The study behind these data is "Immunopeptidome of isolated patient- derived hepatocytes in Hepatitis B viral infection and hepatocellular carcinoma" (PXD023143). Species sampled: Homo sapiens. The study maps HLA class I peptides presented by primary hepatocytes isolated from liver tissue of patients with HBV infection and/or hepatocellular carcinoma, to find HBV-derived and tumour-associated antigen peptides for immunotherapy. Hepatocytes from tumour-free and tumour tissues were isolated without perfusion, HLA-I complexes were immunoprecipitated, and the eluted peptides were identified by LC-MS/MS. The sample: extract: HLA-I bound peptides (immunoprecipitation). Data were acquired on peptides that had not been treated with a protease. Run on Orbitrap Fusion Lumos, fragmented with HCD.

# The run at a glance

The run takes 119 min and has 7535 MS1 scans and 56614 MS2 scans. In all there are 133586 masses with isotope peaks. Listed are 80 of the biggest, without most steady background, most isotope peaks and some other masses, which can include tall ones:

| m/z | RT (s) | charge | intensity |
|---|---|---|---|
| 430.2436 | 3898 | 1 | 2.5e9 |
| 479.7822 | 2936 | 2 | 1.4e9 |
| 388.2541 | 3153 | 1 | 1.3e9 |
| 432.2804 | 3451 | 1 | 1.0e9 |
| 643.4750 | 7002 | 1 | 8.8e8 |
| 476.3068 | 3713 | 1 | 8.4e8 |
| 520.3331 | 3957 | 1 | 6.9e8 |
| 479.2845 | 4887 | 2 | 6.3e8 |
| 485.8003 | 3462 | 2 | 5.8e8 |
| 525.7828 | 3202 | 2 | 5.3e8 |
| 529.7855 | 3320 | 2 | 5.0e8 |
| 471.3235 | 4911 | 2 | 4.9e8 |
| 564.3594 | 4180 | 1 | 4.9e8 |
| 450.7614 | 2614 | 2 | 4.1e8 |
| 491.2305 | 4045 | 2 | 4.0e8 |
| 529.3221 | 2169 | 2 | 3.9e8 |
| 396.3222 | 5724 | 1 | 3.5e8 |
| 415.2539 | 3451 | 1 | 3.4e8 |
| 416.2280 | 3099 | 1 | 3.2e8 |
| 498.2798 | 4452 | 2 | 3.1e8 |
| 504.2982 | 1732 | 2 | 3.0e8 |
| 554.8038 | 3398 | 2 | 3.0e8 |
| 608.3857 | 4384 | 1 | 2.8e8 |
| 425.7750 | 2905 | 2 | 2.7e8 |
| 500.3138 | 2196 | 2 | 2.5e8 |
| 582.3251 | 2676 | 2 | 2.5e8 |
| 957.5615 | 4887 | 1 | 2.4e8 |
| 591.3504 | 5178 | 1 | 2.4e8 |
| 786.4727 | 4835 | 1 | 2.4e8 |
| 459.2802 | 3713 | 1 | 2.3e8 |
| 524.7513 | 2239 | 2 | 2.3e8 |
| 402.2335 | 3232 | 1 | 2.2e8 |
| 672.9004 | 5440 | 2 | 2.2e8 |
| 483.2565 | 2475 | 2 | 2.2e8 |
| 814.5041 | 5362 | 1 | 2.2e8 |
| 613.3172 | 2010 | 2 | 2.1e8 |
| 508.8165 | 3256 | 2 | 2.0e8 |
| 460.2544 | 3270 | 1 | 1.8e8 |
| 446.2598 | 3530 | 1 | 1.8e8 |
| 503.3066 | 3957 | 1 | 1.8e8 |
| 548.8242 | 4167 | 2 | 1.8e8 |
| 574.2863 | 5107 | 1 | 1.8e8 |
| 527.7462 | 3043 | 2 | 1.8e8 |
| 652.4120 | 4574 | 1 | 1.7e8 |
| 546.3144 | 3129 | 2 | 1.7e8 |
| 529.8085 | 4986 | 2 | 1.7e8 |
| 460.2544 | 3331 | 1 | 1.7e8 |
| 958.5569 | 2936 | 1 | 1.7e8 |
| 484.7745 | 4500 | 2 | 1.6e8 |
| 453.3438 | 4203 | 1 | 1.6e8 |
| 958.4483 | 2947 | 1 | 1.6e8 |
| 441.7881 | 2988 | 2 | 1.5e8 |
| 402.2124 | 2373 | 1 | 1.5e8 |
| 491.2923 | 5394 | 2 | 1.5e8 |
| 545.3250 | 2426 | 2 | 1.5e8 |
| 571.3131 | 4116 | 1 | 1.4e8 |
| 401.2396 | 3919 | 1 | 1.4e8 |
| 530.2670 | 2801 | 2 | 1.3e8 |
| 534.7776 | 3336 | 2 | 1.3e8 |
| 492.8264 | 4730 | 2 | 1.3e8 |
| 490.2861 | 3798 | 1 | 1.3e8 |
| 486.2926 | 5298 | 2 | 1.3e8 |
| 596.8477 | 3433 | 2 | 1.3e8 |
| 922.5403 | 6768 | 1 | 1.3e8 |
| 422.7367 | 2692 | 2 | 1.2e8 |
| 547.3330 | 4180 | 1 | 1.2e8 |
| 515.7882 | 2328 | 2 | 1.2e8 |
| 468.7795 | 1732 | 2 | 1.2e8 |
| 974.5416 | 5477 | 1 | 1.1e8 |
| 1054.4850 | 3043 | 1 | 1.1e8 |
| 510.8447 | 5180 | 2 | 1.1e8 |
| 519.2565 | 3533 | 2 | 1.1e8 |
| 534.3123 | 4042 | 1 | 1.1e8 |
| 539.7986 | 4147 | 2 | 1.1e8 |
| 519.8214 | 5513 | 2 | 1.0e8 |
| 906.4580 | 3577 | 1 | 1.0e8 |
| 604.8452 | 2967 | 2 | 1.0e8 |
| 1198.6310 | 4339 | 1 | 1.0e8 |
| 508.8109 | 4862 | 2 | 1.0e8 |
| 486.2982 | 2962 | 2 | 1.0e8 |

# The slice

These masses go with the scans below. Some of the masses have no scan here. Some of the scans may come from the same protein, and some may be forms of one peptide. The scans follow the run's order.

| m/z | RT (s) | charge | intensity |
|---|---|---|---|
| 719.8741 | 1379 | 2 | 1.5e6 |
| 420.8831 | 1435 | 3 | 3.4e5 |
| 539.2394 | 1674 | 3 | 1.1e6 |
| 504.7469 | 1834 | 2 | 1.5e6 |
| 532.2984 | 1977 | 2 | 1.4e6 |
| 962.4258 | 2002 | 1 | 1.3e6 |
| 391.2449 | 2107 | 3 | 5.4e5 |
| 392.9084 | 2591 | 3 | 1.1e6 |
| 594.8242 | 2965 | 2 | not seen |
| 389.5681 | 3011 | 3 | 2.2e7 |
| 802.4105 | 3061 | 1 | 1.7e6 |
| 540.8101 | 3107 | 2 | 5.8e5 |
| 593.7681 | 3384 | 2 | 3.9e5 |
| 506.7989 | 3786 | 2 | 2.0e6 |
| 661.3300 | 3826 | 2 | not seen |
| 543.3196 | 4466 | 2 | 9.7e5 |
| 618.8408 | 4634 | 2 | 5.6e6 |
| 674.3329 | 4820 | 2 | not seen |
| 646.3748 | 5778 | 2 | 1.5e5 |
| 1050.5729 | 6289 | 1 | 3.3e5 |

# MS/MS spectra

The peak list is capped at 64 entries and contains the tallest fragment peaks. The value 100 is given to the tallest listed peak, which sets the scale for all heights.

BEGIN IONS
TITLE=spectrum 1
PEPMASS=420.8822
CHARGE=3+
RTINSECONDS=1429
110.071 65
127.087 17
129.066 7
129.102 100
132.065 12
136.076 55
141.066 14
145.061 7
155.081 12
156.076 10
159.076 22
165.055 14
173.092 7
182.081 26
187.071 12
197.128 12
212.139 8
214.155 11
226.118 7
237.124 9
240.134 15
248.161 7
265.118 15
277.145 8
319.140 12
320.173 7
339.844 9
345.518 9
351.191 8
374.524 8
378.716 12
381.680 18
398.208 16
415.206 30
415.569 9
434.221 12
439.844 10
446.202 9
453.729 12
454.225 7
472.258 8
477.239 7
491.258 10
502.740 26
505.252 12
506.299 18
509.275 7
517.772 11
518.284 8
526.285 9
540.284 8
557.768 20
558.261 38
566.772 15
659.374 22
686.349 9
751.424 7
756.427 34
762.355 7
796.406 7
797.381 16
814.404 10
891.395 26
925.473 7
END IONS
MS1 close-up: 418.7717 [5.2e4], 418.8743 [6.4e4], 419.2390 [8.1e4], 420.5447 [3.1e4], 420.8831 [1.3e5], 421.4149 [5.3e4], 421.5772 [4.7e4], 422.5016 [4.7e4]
Peptide candidates:
- KQIEERASHY (confidence 99%)
From: DNA-directed primase/polymerase protein (PRIMPOL, Q96LW4)
Fragment ions:
ion	m/z
imm H	110.071
imm Y	136.076
y1	182.081
b2-NH3	240.134
y2	319.140
y6^2	381.680
prec-NH3^3	415.206
y7^2	446.202
y8^2	502.740
b9^2	540.284
y9-H2O^2	557.768
y9-NH3^2	558.261
y9^2	566.772
y6	762.355
y7	891.395
b8-NH3	925.473

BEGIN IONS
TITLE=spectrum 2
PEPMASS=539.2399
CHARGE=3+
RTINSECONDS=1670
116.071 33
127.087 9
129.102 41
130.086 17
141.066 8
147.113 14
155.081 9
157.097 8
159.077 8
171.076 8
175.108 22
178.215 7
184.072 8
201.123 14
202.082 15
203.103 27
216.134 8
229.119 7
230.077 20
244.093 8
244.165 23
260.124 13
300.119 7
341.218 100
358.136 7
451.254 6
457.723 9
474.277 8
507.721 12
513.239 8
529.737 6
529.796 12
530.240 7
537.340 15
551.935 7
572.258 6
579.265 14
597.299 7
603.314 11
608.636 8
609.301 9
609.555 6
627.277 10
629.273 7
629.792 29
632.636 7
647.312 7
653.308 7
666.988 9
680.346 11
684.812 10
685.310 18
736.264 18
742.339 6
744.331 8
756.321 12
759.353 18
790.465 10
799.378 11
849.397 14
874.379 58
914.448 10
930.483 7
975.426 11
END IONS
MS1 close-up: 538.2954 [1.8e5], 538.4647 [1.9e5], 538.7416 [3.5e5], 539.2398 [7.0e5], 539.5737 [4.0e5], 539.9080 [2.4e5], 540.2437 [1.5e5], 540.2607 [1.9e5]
Peptide candidates: not identified

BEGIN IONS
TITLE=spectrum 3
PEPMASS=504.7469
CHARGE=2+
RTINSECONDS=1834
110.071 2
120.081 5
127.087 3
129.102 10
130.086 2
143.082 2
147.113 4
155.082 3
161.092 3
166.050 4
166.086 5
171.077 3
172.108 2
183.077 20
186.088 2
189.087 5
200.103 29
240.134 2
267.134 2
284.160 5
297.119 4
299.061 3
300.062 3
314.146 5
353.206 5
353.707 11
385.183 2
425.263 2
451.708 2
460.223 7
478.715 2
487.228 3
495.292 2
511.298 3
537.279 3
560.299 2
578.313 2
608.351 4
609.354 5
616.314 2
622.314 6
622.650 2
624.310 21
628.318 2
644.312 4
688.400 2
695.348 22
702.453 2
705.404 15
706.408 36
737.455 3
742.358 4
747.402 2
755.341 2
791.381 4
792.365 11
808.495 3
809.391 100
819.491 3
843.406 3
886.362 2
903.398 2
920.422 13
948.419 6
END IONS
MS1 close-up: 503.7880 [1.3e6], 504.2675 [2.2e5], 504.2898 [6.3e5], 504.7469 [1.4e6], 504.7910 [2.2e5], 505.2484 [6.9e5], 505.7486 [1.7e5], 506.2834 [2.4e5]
Peptide candidates:
- AQNASRNTF (confidence 99%)
From: 1-phosphatidylinositol 4,5-bisphosphate phosphodiesterase beta-3 (PLCB3, Q01970)
Fragment ions:
ion	m/z
imm F	120.081
y1	166.086
a2	172.108
b2-NH3	183.077
int(NA)	186.088
b2	200.103
y2	267.134
b3-NH3	297.119
b3	314.146
b4	385.183
y8-H2O^2	460.223
y4	537.279
y5	624.310
b6	628.318
y6	695.348
b7	742.358
y7-H2O	791.381
y7-NH3	792.365
y7	809.391
b8	843.406
y8-NH3	920.422

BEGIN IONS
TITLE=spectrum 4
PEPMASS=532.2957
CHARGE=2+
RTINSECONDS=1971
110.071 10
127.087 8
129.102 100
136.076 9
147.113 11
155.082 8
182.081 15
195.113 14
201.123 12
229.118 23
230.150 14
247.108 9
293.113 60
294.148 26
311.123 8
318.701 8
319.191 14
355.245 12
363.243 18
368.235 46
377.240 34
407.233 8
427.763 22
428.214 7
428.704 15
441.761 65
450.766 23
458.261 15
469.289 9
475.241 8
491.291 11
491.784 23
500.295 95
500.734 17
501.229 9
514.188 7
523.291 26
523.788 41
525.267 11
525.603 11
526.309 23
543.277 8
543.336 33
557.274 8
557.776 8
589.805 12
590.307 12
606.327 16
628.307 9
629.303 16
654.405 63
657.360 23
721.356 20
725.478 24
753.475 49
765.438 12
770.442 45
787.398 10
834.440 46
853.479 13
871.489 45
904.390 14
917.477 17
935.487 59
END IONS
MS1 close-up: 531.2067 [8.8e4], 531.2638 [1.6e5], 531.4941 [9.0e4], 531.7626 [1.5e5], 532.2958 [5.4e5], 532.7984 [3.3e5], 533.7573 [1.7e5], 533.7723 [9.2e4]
Peptide candidates:
- KTLDQAIM[+15.9949]K (confidence 99%)
From: DNA repair protein RAD50 (RAD50, Q92878)
Fragment ions:
ion	m/z
y1-H2O	129.102
y1	147.113
b2	230.150
y2	294.148
y3	407.233
int(LDQA)	428.214
b4	458.261
prec-CH4SO^2	500.295
prec-H2O^2	523.291
y5	606.327
b6	657.360
y6	721.356
b7	770.442
y7	834.440
b8-CH4SO	853.479
y8-CH4SO	871.489
b8	917.477
y8	935.487

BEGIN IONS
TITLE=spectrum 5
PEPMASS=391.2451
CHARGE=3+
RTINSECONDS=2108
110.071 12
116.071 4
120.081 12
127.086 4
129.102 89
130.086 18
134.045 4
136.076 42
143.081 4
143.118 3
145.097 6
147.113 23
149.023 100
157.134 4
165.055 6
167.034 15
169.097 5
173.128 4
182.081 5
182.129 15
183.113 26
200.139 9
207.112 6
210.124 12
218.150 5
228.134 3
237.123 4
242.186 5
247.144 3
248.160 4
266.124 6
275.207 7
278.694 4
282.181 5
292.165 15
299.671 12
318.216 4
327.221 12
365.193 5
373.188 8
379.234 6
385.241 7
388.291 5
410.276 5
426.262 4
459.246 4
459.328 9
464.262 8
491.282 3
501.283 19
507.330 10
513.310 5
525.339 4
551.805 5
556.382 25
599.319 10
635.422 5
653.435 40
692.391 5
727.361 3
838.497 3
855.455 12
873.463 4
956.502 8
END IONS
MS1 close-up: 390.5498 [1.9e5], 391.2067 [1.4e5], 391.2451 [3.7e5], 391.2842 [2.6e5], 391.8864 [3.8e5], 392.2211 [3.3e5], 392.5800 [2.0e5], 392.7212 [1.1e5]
Peptide candidates:
- QVYKPPALKK (confidence 99%)
From: Zinc finger C2HC domain-containing protein 1A (ZC2HC1A, Q96GY0)
Fragment ions:
ion	m/z
y1-H2O	129.102
y1-NH3	130.086
imm Y	136.076
y1	147.113
a2	200.139
b2-H2O	210.124
b2	228.134
y2	275.207
y5^2	278.694
int(PAL)	282.181
b5-H2O^2	299.671
y6^2	327.221
b3-H2O	373.188
int(PPAL)	379.234
prec-H2O^3	385.241
y3	388.291
int(PALK)	410.276
y4	459.328
b4-H2O	501.283
int(PPALK)	507.330
b9^2	513.310
y5	556.382
b5-NH3	599.319
y6	653.435

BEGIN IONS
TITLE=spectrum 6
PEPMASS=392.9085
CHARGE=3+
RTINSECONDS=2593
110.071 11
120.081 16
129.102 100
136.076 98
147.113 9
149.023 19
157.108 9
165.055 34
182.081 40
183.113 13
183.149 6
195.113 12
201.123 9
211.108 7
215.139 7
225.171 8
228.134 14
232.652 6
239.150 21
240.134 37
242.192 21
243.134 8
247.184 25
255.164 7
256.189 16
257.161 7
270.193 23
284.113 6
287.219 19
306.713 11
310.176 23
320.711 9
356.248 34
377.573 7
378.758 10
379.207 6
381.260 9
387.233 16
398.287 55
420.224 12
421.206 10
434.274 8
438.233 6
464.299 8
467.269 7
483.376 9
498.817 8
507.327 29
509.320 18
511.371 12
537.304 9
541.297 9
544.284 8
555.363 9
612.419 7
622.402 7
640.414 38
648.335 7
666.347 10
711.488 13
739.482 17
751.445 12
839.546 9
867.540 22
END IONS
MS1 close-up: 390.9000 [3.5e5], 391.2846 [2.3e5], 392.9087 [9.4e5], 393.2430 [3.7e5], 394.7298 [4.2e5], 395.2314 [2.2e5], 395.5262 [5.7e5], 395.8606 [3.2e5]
Peptide candidates:
- RLKLEVQKY (confidence 99%)
From: Cdc42-interacting protein 4 (TRIP10, Q15642)
Fragment ions:
ion	m/z
imm Y	136.076
y1	182.081
y3-NH3^2	211.108
int(LE-CO)	215.139
int(VQ)	228.134
int(LE)	243.134
b4-H2O^2	247.184
b4^2	256.189
int(QK)	257.161
b2	270.193
y2	310.176
b5^2	320.711
b3-NH3	381.260
prec-NH3^3	387.233
b3	398.287
y3-H2O	420.224
y3-NH3	421.206
b7^2	434.274
y3	438.233
a4	483.376
b4	511.371
y4	537.304
a5	612.419
b5-H2O	622.402
b5	640.414
y5-H2O	648.335
y5	666.347
a6	711.488
b6	739.482
a7	839.546
b7	867.540

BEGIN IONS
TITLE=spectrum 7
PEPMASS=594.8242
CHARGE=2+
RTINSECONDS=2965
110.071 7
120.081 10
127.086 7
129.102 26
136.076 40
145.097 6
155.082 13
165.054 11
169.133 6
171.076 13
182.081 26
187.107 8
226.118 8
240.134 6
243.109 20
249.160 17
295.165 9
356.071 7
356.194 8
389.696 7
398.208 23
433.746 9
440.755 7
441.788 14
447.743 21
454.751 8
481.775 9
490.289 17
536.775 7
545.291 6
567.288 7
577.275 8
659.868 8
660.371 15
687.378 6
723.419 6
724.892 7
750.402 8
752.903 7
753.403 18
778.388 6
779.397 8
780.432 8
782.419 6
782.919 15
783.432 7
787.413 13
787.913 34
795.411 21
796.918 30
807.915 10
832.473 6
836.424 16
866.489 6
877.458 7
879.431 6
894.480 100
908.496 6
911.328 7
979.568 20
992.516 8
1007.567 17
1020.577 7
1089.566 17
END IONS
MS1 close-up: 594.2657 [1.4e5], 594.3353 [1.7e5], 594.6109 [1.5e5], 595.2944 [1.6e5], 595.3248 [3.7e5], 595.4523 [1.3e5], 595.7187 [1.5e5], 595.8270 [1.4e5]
Peptide candidates:
- VPIREQGNIY (confidence 99%)
From: Caveolin-1 (CAV1, Q03135)
Fragment ions:
ion	m/z
imm Y	136.076
a2	169.133
y1	182.081
y2	295.165
b8^2	447.743
y9-NH3^2	536.775
y9^2	545.291
b6	723.419
b7	780.432
a8	866.489
b8-NH3	877.458
y7	879.431
b8	894.480
a9	979.568
y8	992.516
b9	1007.567
y9	1089.566

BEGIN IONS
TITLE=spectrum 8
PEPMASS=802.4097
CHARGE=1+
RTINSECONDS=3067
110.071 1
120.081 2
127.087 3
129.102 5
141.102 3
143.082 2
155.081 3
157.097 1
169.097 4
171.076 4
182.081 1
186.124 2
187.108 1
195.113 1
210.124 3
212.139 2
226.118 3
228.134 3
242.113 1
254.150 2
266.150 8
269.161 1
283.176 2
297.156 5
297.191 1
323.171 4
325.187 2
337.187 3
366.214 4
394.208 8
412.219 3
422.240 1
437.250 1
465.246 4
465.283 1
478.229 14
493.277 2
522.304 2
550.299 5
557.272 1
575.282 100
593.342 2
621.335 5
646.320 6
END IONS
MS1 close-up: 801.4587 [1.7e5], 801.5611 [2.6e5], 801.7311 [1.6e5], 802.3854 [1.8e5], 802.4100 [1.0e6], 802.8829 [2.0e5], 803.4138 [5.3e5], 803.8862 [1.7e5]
Peptide candidates:
- GVAPPAGAY (confidence 99%)
From: Schlafen family member 5 (SLFN5, Q08AF3)
Fragment ions:
ion	m/z
a2	129.102
int(AP-CO)	141.102
b2	157.097
int(AP)	169.097
y1	182.081
int(PP)	195.113
int(PAG)	226.118
b3	228.134
int(APP)	266.150
int(PAGA)	297.156
a4	297.191
int(PPAG)	323.171
b4	325.187
int(APPA)	337.187
int(PPAGA)	394.208
b5	422.240
a6	465.283
y5	478.229
b6	493.277
a7	522.304
b7	550.299
y6	575.282
a8	593.342
b8	621.335
y7	646.320

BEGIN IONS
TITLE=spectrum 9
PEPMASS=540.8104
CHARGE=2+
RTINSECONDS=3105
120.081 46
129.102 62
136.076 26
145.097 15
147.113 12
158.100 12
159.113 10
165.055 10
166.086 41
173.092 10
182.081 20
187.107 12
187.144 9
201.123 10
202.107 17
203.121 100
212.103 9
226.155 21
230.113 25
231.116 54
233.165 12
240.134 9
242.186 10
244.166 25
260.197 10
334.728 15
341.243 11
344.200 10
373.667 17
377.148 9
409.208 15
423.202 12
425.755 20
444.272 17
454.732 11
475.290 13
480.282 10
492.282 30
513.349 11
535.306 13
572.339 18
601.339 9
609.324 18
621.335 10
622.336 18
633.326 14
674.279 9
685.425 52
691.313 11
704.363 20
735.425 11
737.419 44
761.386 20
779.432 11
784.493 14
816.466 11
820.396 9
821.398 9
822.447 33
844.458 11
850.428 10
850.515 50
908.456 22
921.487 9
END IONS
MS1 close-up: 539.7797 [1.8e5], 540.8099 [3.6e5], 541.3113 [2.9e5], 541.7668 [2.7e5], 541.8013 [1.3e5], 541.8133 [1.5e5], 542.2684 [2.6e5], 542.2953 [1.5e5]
Peptide candidates:
- MVIKEKSVF (confidence 99%)
From: SWI/SNF-related matrix-associated actin-dependent regulator of chromatin subfamily A member 1 (SMARCA1, P28370)
Fragment ions:
ion	m/z
imm F	120.081
y1	166.086
a2	203.121
b2	231.116
b3	344.200
y7^2	425.755
y8^2	475.290
y4	480.282
b5	601.339
y5	609.324
y6	737.419
b7	816.466

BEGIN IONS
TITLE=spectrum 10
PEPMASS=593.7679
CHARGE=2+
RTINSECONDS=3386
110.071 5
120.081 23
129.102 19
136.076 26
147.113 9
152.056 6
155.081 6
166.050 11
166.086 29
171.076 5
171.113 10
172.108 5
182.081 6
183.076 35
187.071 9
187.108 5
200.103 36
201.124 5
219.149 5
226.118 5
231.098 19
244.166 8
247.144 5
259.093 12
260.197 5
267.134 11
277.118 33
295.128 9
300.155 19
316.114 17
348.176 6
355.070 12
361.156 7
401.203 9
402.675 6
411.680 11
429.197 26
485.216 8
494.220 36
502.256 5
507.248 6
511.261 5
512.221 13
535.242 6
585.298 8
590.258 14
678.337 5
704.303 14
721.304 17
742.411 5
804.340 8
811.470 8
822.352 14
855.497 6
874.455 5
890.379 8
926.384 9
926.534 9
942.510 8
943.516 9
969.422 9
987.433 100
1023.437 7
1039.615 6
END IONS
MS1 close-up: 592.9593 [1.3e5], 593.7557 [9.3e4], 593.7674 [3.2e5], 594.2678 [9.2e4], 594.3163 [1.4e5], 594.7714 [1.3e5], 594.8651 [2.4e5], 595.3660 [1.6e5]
Peptide candidates:
- AQPWNHGETF (confidence 99%)
From: Immunoglobulin alpha-2 heavy chain (P0DOX2) (or a close relative)
Fragment ions:
ion	m/z
imm H	110.071
imm F	120.081
y1	166.086
a2	172.108
b2-NH3	183.076
int(GE)	187.071
b2	200.103
int(QP)	226.118
int(ET)	231.098
y2	267.134
y8-H2O^2	485.216
y8^2	494.220
int(PWNH)	535.242
y5	590.258
y6	704.303
int(PWNHGE)	721.304
y7	890.379
y8-H2O	969.422
y8	987.433

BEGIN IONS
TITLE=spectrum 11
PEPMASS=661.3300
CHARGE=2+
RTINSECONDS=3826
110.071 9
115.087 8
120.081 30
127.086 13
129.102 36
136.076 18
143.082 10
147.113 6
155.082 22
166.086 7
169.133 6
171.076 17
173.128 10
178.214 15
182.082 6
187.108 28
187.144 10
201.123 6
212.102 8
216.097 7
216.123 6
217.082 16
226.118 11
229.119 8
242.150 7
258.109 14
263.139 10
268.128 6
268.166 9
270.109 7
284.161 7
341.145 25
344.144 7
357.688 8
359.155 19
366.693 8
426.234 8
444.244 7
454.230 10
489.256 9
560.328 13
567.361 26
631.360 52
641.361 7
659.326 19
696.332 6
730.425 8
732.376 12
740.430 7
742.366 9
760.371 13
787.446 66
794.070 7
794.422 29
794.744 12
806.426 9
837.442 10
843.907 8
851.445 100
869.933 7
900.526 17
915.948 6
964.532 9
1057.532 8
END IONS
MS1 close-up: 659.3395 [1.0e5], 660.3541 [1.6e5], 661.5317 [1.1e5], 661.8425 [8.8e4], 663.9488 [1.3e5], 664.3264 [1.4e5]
Peptide candidates: unidentified

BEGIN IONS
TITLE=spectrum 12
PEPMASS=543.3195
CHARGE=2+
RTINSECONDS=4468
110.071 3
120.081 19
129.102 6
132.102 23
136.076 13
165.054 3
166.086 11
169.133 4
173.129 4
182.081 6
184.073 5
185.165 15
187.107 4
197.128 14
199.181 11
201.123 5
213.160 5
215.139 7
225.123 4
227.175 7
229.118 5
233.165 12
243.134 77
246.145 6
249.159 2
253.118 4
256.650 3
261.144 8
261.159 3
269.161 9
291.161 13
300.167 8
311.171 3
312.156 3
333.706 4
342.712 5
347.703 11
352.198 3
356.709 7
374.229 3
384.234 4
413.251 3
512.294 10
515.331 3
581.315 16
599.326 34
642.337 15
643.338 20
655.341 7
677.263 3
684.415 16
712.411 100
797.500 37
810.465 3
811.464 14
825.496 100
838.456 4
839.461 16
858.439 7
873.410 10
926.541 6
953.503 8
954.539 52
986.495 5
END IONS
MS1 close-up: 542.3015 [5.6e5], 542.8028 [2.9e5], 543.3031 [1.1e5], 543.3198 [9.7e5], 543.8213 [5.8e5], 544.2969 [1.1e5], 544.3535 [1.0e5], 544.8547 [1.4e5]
Peptide candidates:
- RQVQSLLEL (confidence 99%)
From: 1-phosphatidylinositol 4,5-bisphosphate phosphodiesterase beta-3 (PLCB3, Q01970)
Fragment ions:
ion	m/z
y1	132.102
int(SL-CO)	173.129
int(LL-CO)	199.181
int(SL)	201.123
int(LL)	227.175
y2-H2O	243.134
b4^2	256.650
y2	261.144
b5-H2O^2	291.161
b5^2	300.167
b6-H2O^2	347.703
b6^2	356.709
y3	374.229
b3	384.234
b7^2	413.251
b4	512.294
b5-H2O	581.315
b5	599.326
a6	684.415
b6	712.411
a7	797.500
b7	825.496
a8	926.541
b8	954.539

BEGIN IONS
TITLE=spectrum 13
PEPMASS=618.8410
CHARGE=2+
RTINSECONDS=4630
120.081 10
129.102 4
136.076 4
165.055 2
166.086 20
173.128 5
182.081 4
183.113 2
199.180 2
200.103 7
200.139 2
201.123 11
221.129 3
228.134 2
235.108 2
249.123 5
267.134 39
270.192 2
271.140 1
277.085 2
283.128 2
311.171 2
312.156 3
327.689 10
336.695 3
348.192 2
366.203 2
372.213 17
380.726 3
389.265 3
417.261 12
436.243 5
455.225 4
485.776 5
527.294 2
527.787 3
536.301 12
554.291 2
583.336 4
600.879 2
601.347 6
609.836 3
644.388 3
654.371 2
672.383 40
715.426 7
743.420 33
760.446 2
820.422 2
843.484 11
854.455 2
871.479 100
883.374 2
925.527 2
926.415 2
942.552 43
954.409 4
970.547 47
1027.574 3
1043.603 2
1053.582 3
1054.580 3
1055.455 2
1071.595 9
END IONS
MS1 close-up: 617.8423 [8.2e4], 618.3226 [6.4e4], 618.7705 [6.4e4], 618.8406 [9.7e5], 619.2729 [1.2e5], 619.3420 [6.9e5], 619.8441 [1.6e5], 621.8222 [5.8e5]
Peptide candidates:
- RLFPSAAQVTF (confidence 99%)
From: Metalloreductase STEAP3 (STEAP3, Q658P3)
Fragment ions:
ion	m/z
imm F	120.081
y1	166.086
int(VT-CO)	173.128
int(VT-H2O)	183.113
int(AQ)	200.103
int(QV-CO)	200.139
int(VT)	201.123
int(QV)	228.134
y2-H2O	249.123
y2	267.134
b2	270.192
int(AAQ)	271.140
b6-H2O^2	327.689
b6^2	336.695
y3-H2O	348.192
y3	366.203
b7^2	372.213
a3	389.265
b3	417.261
b8^2	436.243
int(PSAAQ)	455.225
b9^2	485.776
b10-H2O^2	527.294
b10-NH3^2	527.787
b10^2	536.301
int(PSAAQV)	554.291
b5-H2O	583.336
b5	601.347
prec-H2O^2	609.836
a6	644.388
b6-H2O	654.371
b6	672.383
a7	715.426
b7	743.420
y8	820.422
a8	843.484
b8-NH3	854.455
b8	871.479
a9	942.552
b9	970.547
a10	1043.603
b10-H2O	1053.582
b10-H2O iso1	1054.580
b10	1071.595

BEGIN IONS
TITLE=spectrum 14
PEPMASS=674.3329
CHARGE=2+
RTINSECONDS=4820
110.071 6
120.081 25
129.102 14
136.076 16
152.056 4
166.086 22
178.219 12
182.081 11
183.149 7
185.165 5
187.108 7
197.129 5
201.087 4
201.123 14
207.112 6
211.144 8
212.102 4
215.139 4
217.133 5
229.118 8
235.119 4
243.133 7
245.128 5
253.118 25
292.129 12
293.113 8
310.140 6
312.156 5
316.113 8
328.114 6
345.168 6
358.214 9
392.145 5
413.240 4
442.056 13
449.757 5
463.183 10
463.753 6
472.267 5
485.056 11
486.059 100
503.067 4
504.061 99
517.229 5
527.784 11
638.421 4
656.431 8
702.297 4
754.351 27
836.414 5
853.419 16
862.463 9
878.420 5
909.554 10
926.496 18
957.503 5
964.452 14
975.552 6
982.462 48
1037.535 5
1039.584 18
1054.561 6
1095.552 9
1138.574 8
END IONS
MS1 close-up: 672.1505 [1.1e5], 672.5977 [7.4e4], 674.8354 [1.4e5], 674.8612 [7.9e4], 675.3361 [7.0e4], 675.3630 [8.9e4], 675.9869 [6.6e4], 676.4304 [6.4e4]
Peptide candidates:
- HPQYEVVEISF (confidence 99%)
From: Transportin-3 (TNPO3, Q9Y5L0)
Fragment ions:
ion	m/z
imm H	110.071
imm F	120.081
imm Y	136.076
y1	166.086
b2	235.119
y2	253.118
b3-H2O	345.168
b6	754.351
b7	853.419
b8-H2O	964.452
b8	982.462
b9	1095.552
Probably co-isolated: LPFLKPDDIQY, 2+, precursor 674.86. Ions: y1 182.081, b2 211.144, y2 310.140, b3 358.214, y7 878.420, b8 926.496, b9 1039.584, y9 1138.574

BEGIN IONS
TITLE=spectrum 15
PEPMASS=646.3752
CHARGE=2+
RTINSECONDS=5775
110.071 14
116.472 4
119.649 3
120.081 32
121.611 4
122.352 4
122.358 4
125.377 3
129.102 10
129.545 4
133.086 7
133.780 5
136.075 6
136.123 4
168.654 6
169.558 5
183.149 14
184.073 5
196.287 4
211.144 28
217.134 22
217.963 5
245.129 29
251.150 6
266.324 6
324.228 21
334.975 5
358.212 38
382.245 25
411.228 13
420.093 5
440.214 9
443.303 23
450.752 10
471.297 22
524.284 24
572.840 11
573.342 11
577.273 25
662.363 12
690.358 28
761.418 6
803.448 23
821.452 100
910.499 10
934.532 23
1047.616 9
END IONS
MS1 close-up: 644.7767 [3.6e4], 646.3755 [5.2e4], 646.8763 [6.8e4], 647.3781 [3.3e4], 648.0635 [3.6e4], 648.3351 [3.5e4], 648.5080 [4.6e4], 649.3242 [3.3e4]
Peptide candidates:
- FPLLPQDVHLL (confidence 99%)
From: Sec1 family domain-containing protein 2 (SCFD2, Q8WU76)
Fragment ions:
ion	m/z
imm H	110.071
imm F	120.081
int(PL-CO)	183.149
int(PL)	211.144
a2	217.134
b2	245.129
int(HL)	251.150
int(PLL)	324.228
b3	358.212
y3	382.245
y7^2	411.228
int(PQDV)	440.214
a4	443.303
b4	471.297
b9^2	524.284
y10^2	572.840
y10^2 iso1	573.342
int(PQDVH)	577.273
int(PQDVHL)	690.358
y7-H2O	803.448
y7	821.452
b8	910.499
y8	934.532
y9	1047.616

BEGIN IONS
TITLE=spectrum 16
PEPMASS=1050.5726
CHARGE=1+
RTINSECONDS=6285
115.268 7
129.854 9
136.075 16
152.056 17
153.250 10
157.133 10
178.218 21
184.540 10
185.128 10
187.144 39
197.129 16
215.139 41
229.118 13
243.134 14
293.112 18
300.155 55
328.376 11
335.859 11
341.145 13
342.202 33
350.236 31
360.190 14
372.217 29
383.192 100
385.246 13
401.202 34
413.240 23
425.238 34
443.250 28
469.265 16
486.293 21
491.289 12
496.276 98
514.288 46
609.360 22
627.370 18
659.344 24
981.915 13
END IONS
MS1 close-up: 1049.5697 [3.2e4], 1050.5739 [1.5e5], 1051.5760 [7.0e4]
Peptide candidates:
- ALDTLIIEY (confidence 90%)
From: Histone-lysine N-methyltransferase SETD5 (SETD5, Q9C0A6)
Fragment ions:
ion	m/z
imm Y	136.075
a2	157.133
b2	185.128
int(TL-CO)	187.144
int(TL-H2O)	197.129
int(TL)	215.139
int(LD)	229.118
int(IE)	243.134
y2-H2O	293.112
b3	300.155
b4-H2O	383.192
b4	401.202
int(LDTL)	443.250
a5	486.293
b5-H2O	496.276
b5	514.288
b6-H2O	609.360
b6	627.370

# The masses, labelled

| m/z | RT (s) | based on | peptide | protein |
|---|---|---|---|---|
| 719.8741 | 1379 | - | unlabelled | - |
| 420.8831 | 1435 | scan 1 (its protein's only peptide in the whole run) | KQIEERASHY | PRIMPOL (rests on one peptide) |
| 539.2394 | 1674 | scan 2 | unlabelled | - |
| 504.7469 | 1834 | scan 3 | AQNASRNTF | PLCB3 |
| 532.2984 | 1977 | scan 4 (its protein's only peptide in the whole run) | KTLDQAIM[+15.9949]K | RAD50 (rests on one peptide) |
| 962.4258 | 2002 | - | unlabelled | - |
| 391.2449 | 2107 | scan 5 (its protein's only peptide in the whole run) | QVYKPPALKK | ZC2HC1A (rests on one peptide) |
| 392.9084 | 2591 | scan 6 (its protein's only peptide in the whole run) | RLKLEVQKY | TRIP10 (rests on one peptide) |
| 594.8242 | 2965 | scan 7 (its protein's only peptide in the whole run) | VPIREQGNIY | CAV1 (rests on one peptide) |
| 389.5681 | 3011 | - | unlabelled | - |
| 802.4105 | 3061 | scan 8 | GVAPPAGAY | SLFN5 |
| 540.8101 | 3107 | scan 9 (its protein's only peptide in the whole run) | MVIKEKSVF | SMARCA1 (rests on one peptide) |
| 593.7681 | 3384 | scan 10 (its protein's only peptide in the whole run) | AQPWNHGETF | Immunoglobulin alpha-2 heavy chain (P0DOX2) (or a close relative) (rests on one peptide) |
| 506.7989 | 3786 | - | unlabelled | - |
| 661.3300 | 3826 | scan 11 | unlabelled | - |
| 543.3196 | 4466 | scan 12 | RQVQSLLEL | PLCB3 |
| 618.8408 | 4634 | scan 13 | RLFPSAAQVTF | STEAP3 |
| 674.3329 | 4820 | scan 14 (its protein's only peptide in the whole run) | HPQYEVVEISF | TNPO3 (rests on one peptide) |
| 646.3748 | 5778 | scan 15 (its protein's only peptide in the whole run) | FPLLPQDVHLL | SCFD2 (rests on one peptide) |
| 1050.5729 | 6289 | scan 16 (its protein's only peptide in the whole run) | ALDTLIIEY | SETD5 (rests on one peptide) |

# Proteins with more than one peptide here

- Scans 3 and 12: 2 peptides of 1-phosphatidylinositol 4,5-bisphosphate phosphodiesterase beta-3 (PLCB3, Q01970). These scans cover residues 144-152 and 1037-1045 of its 1234 residues.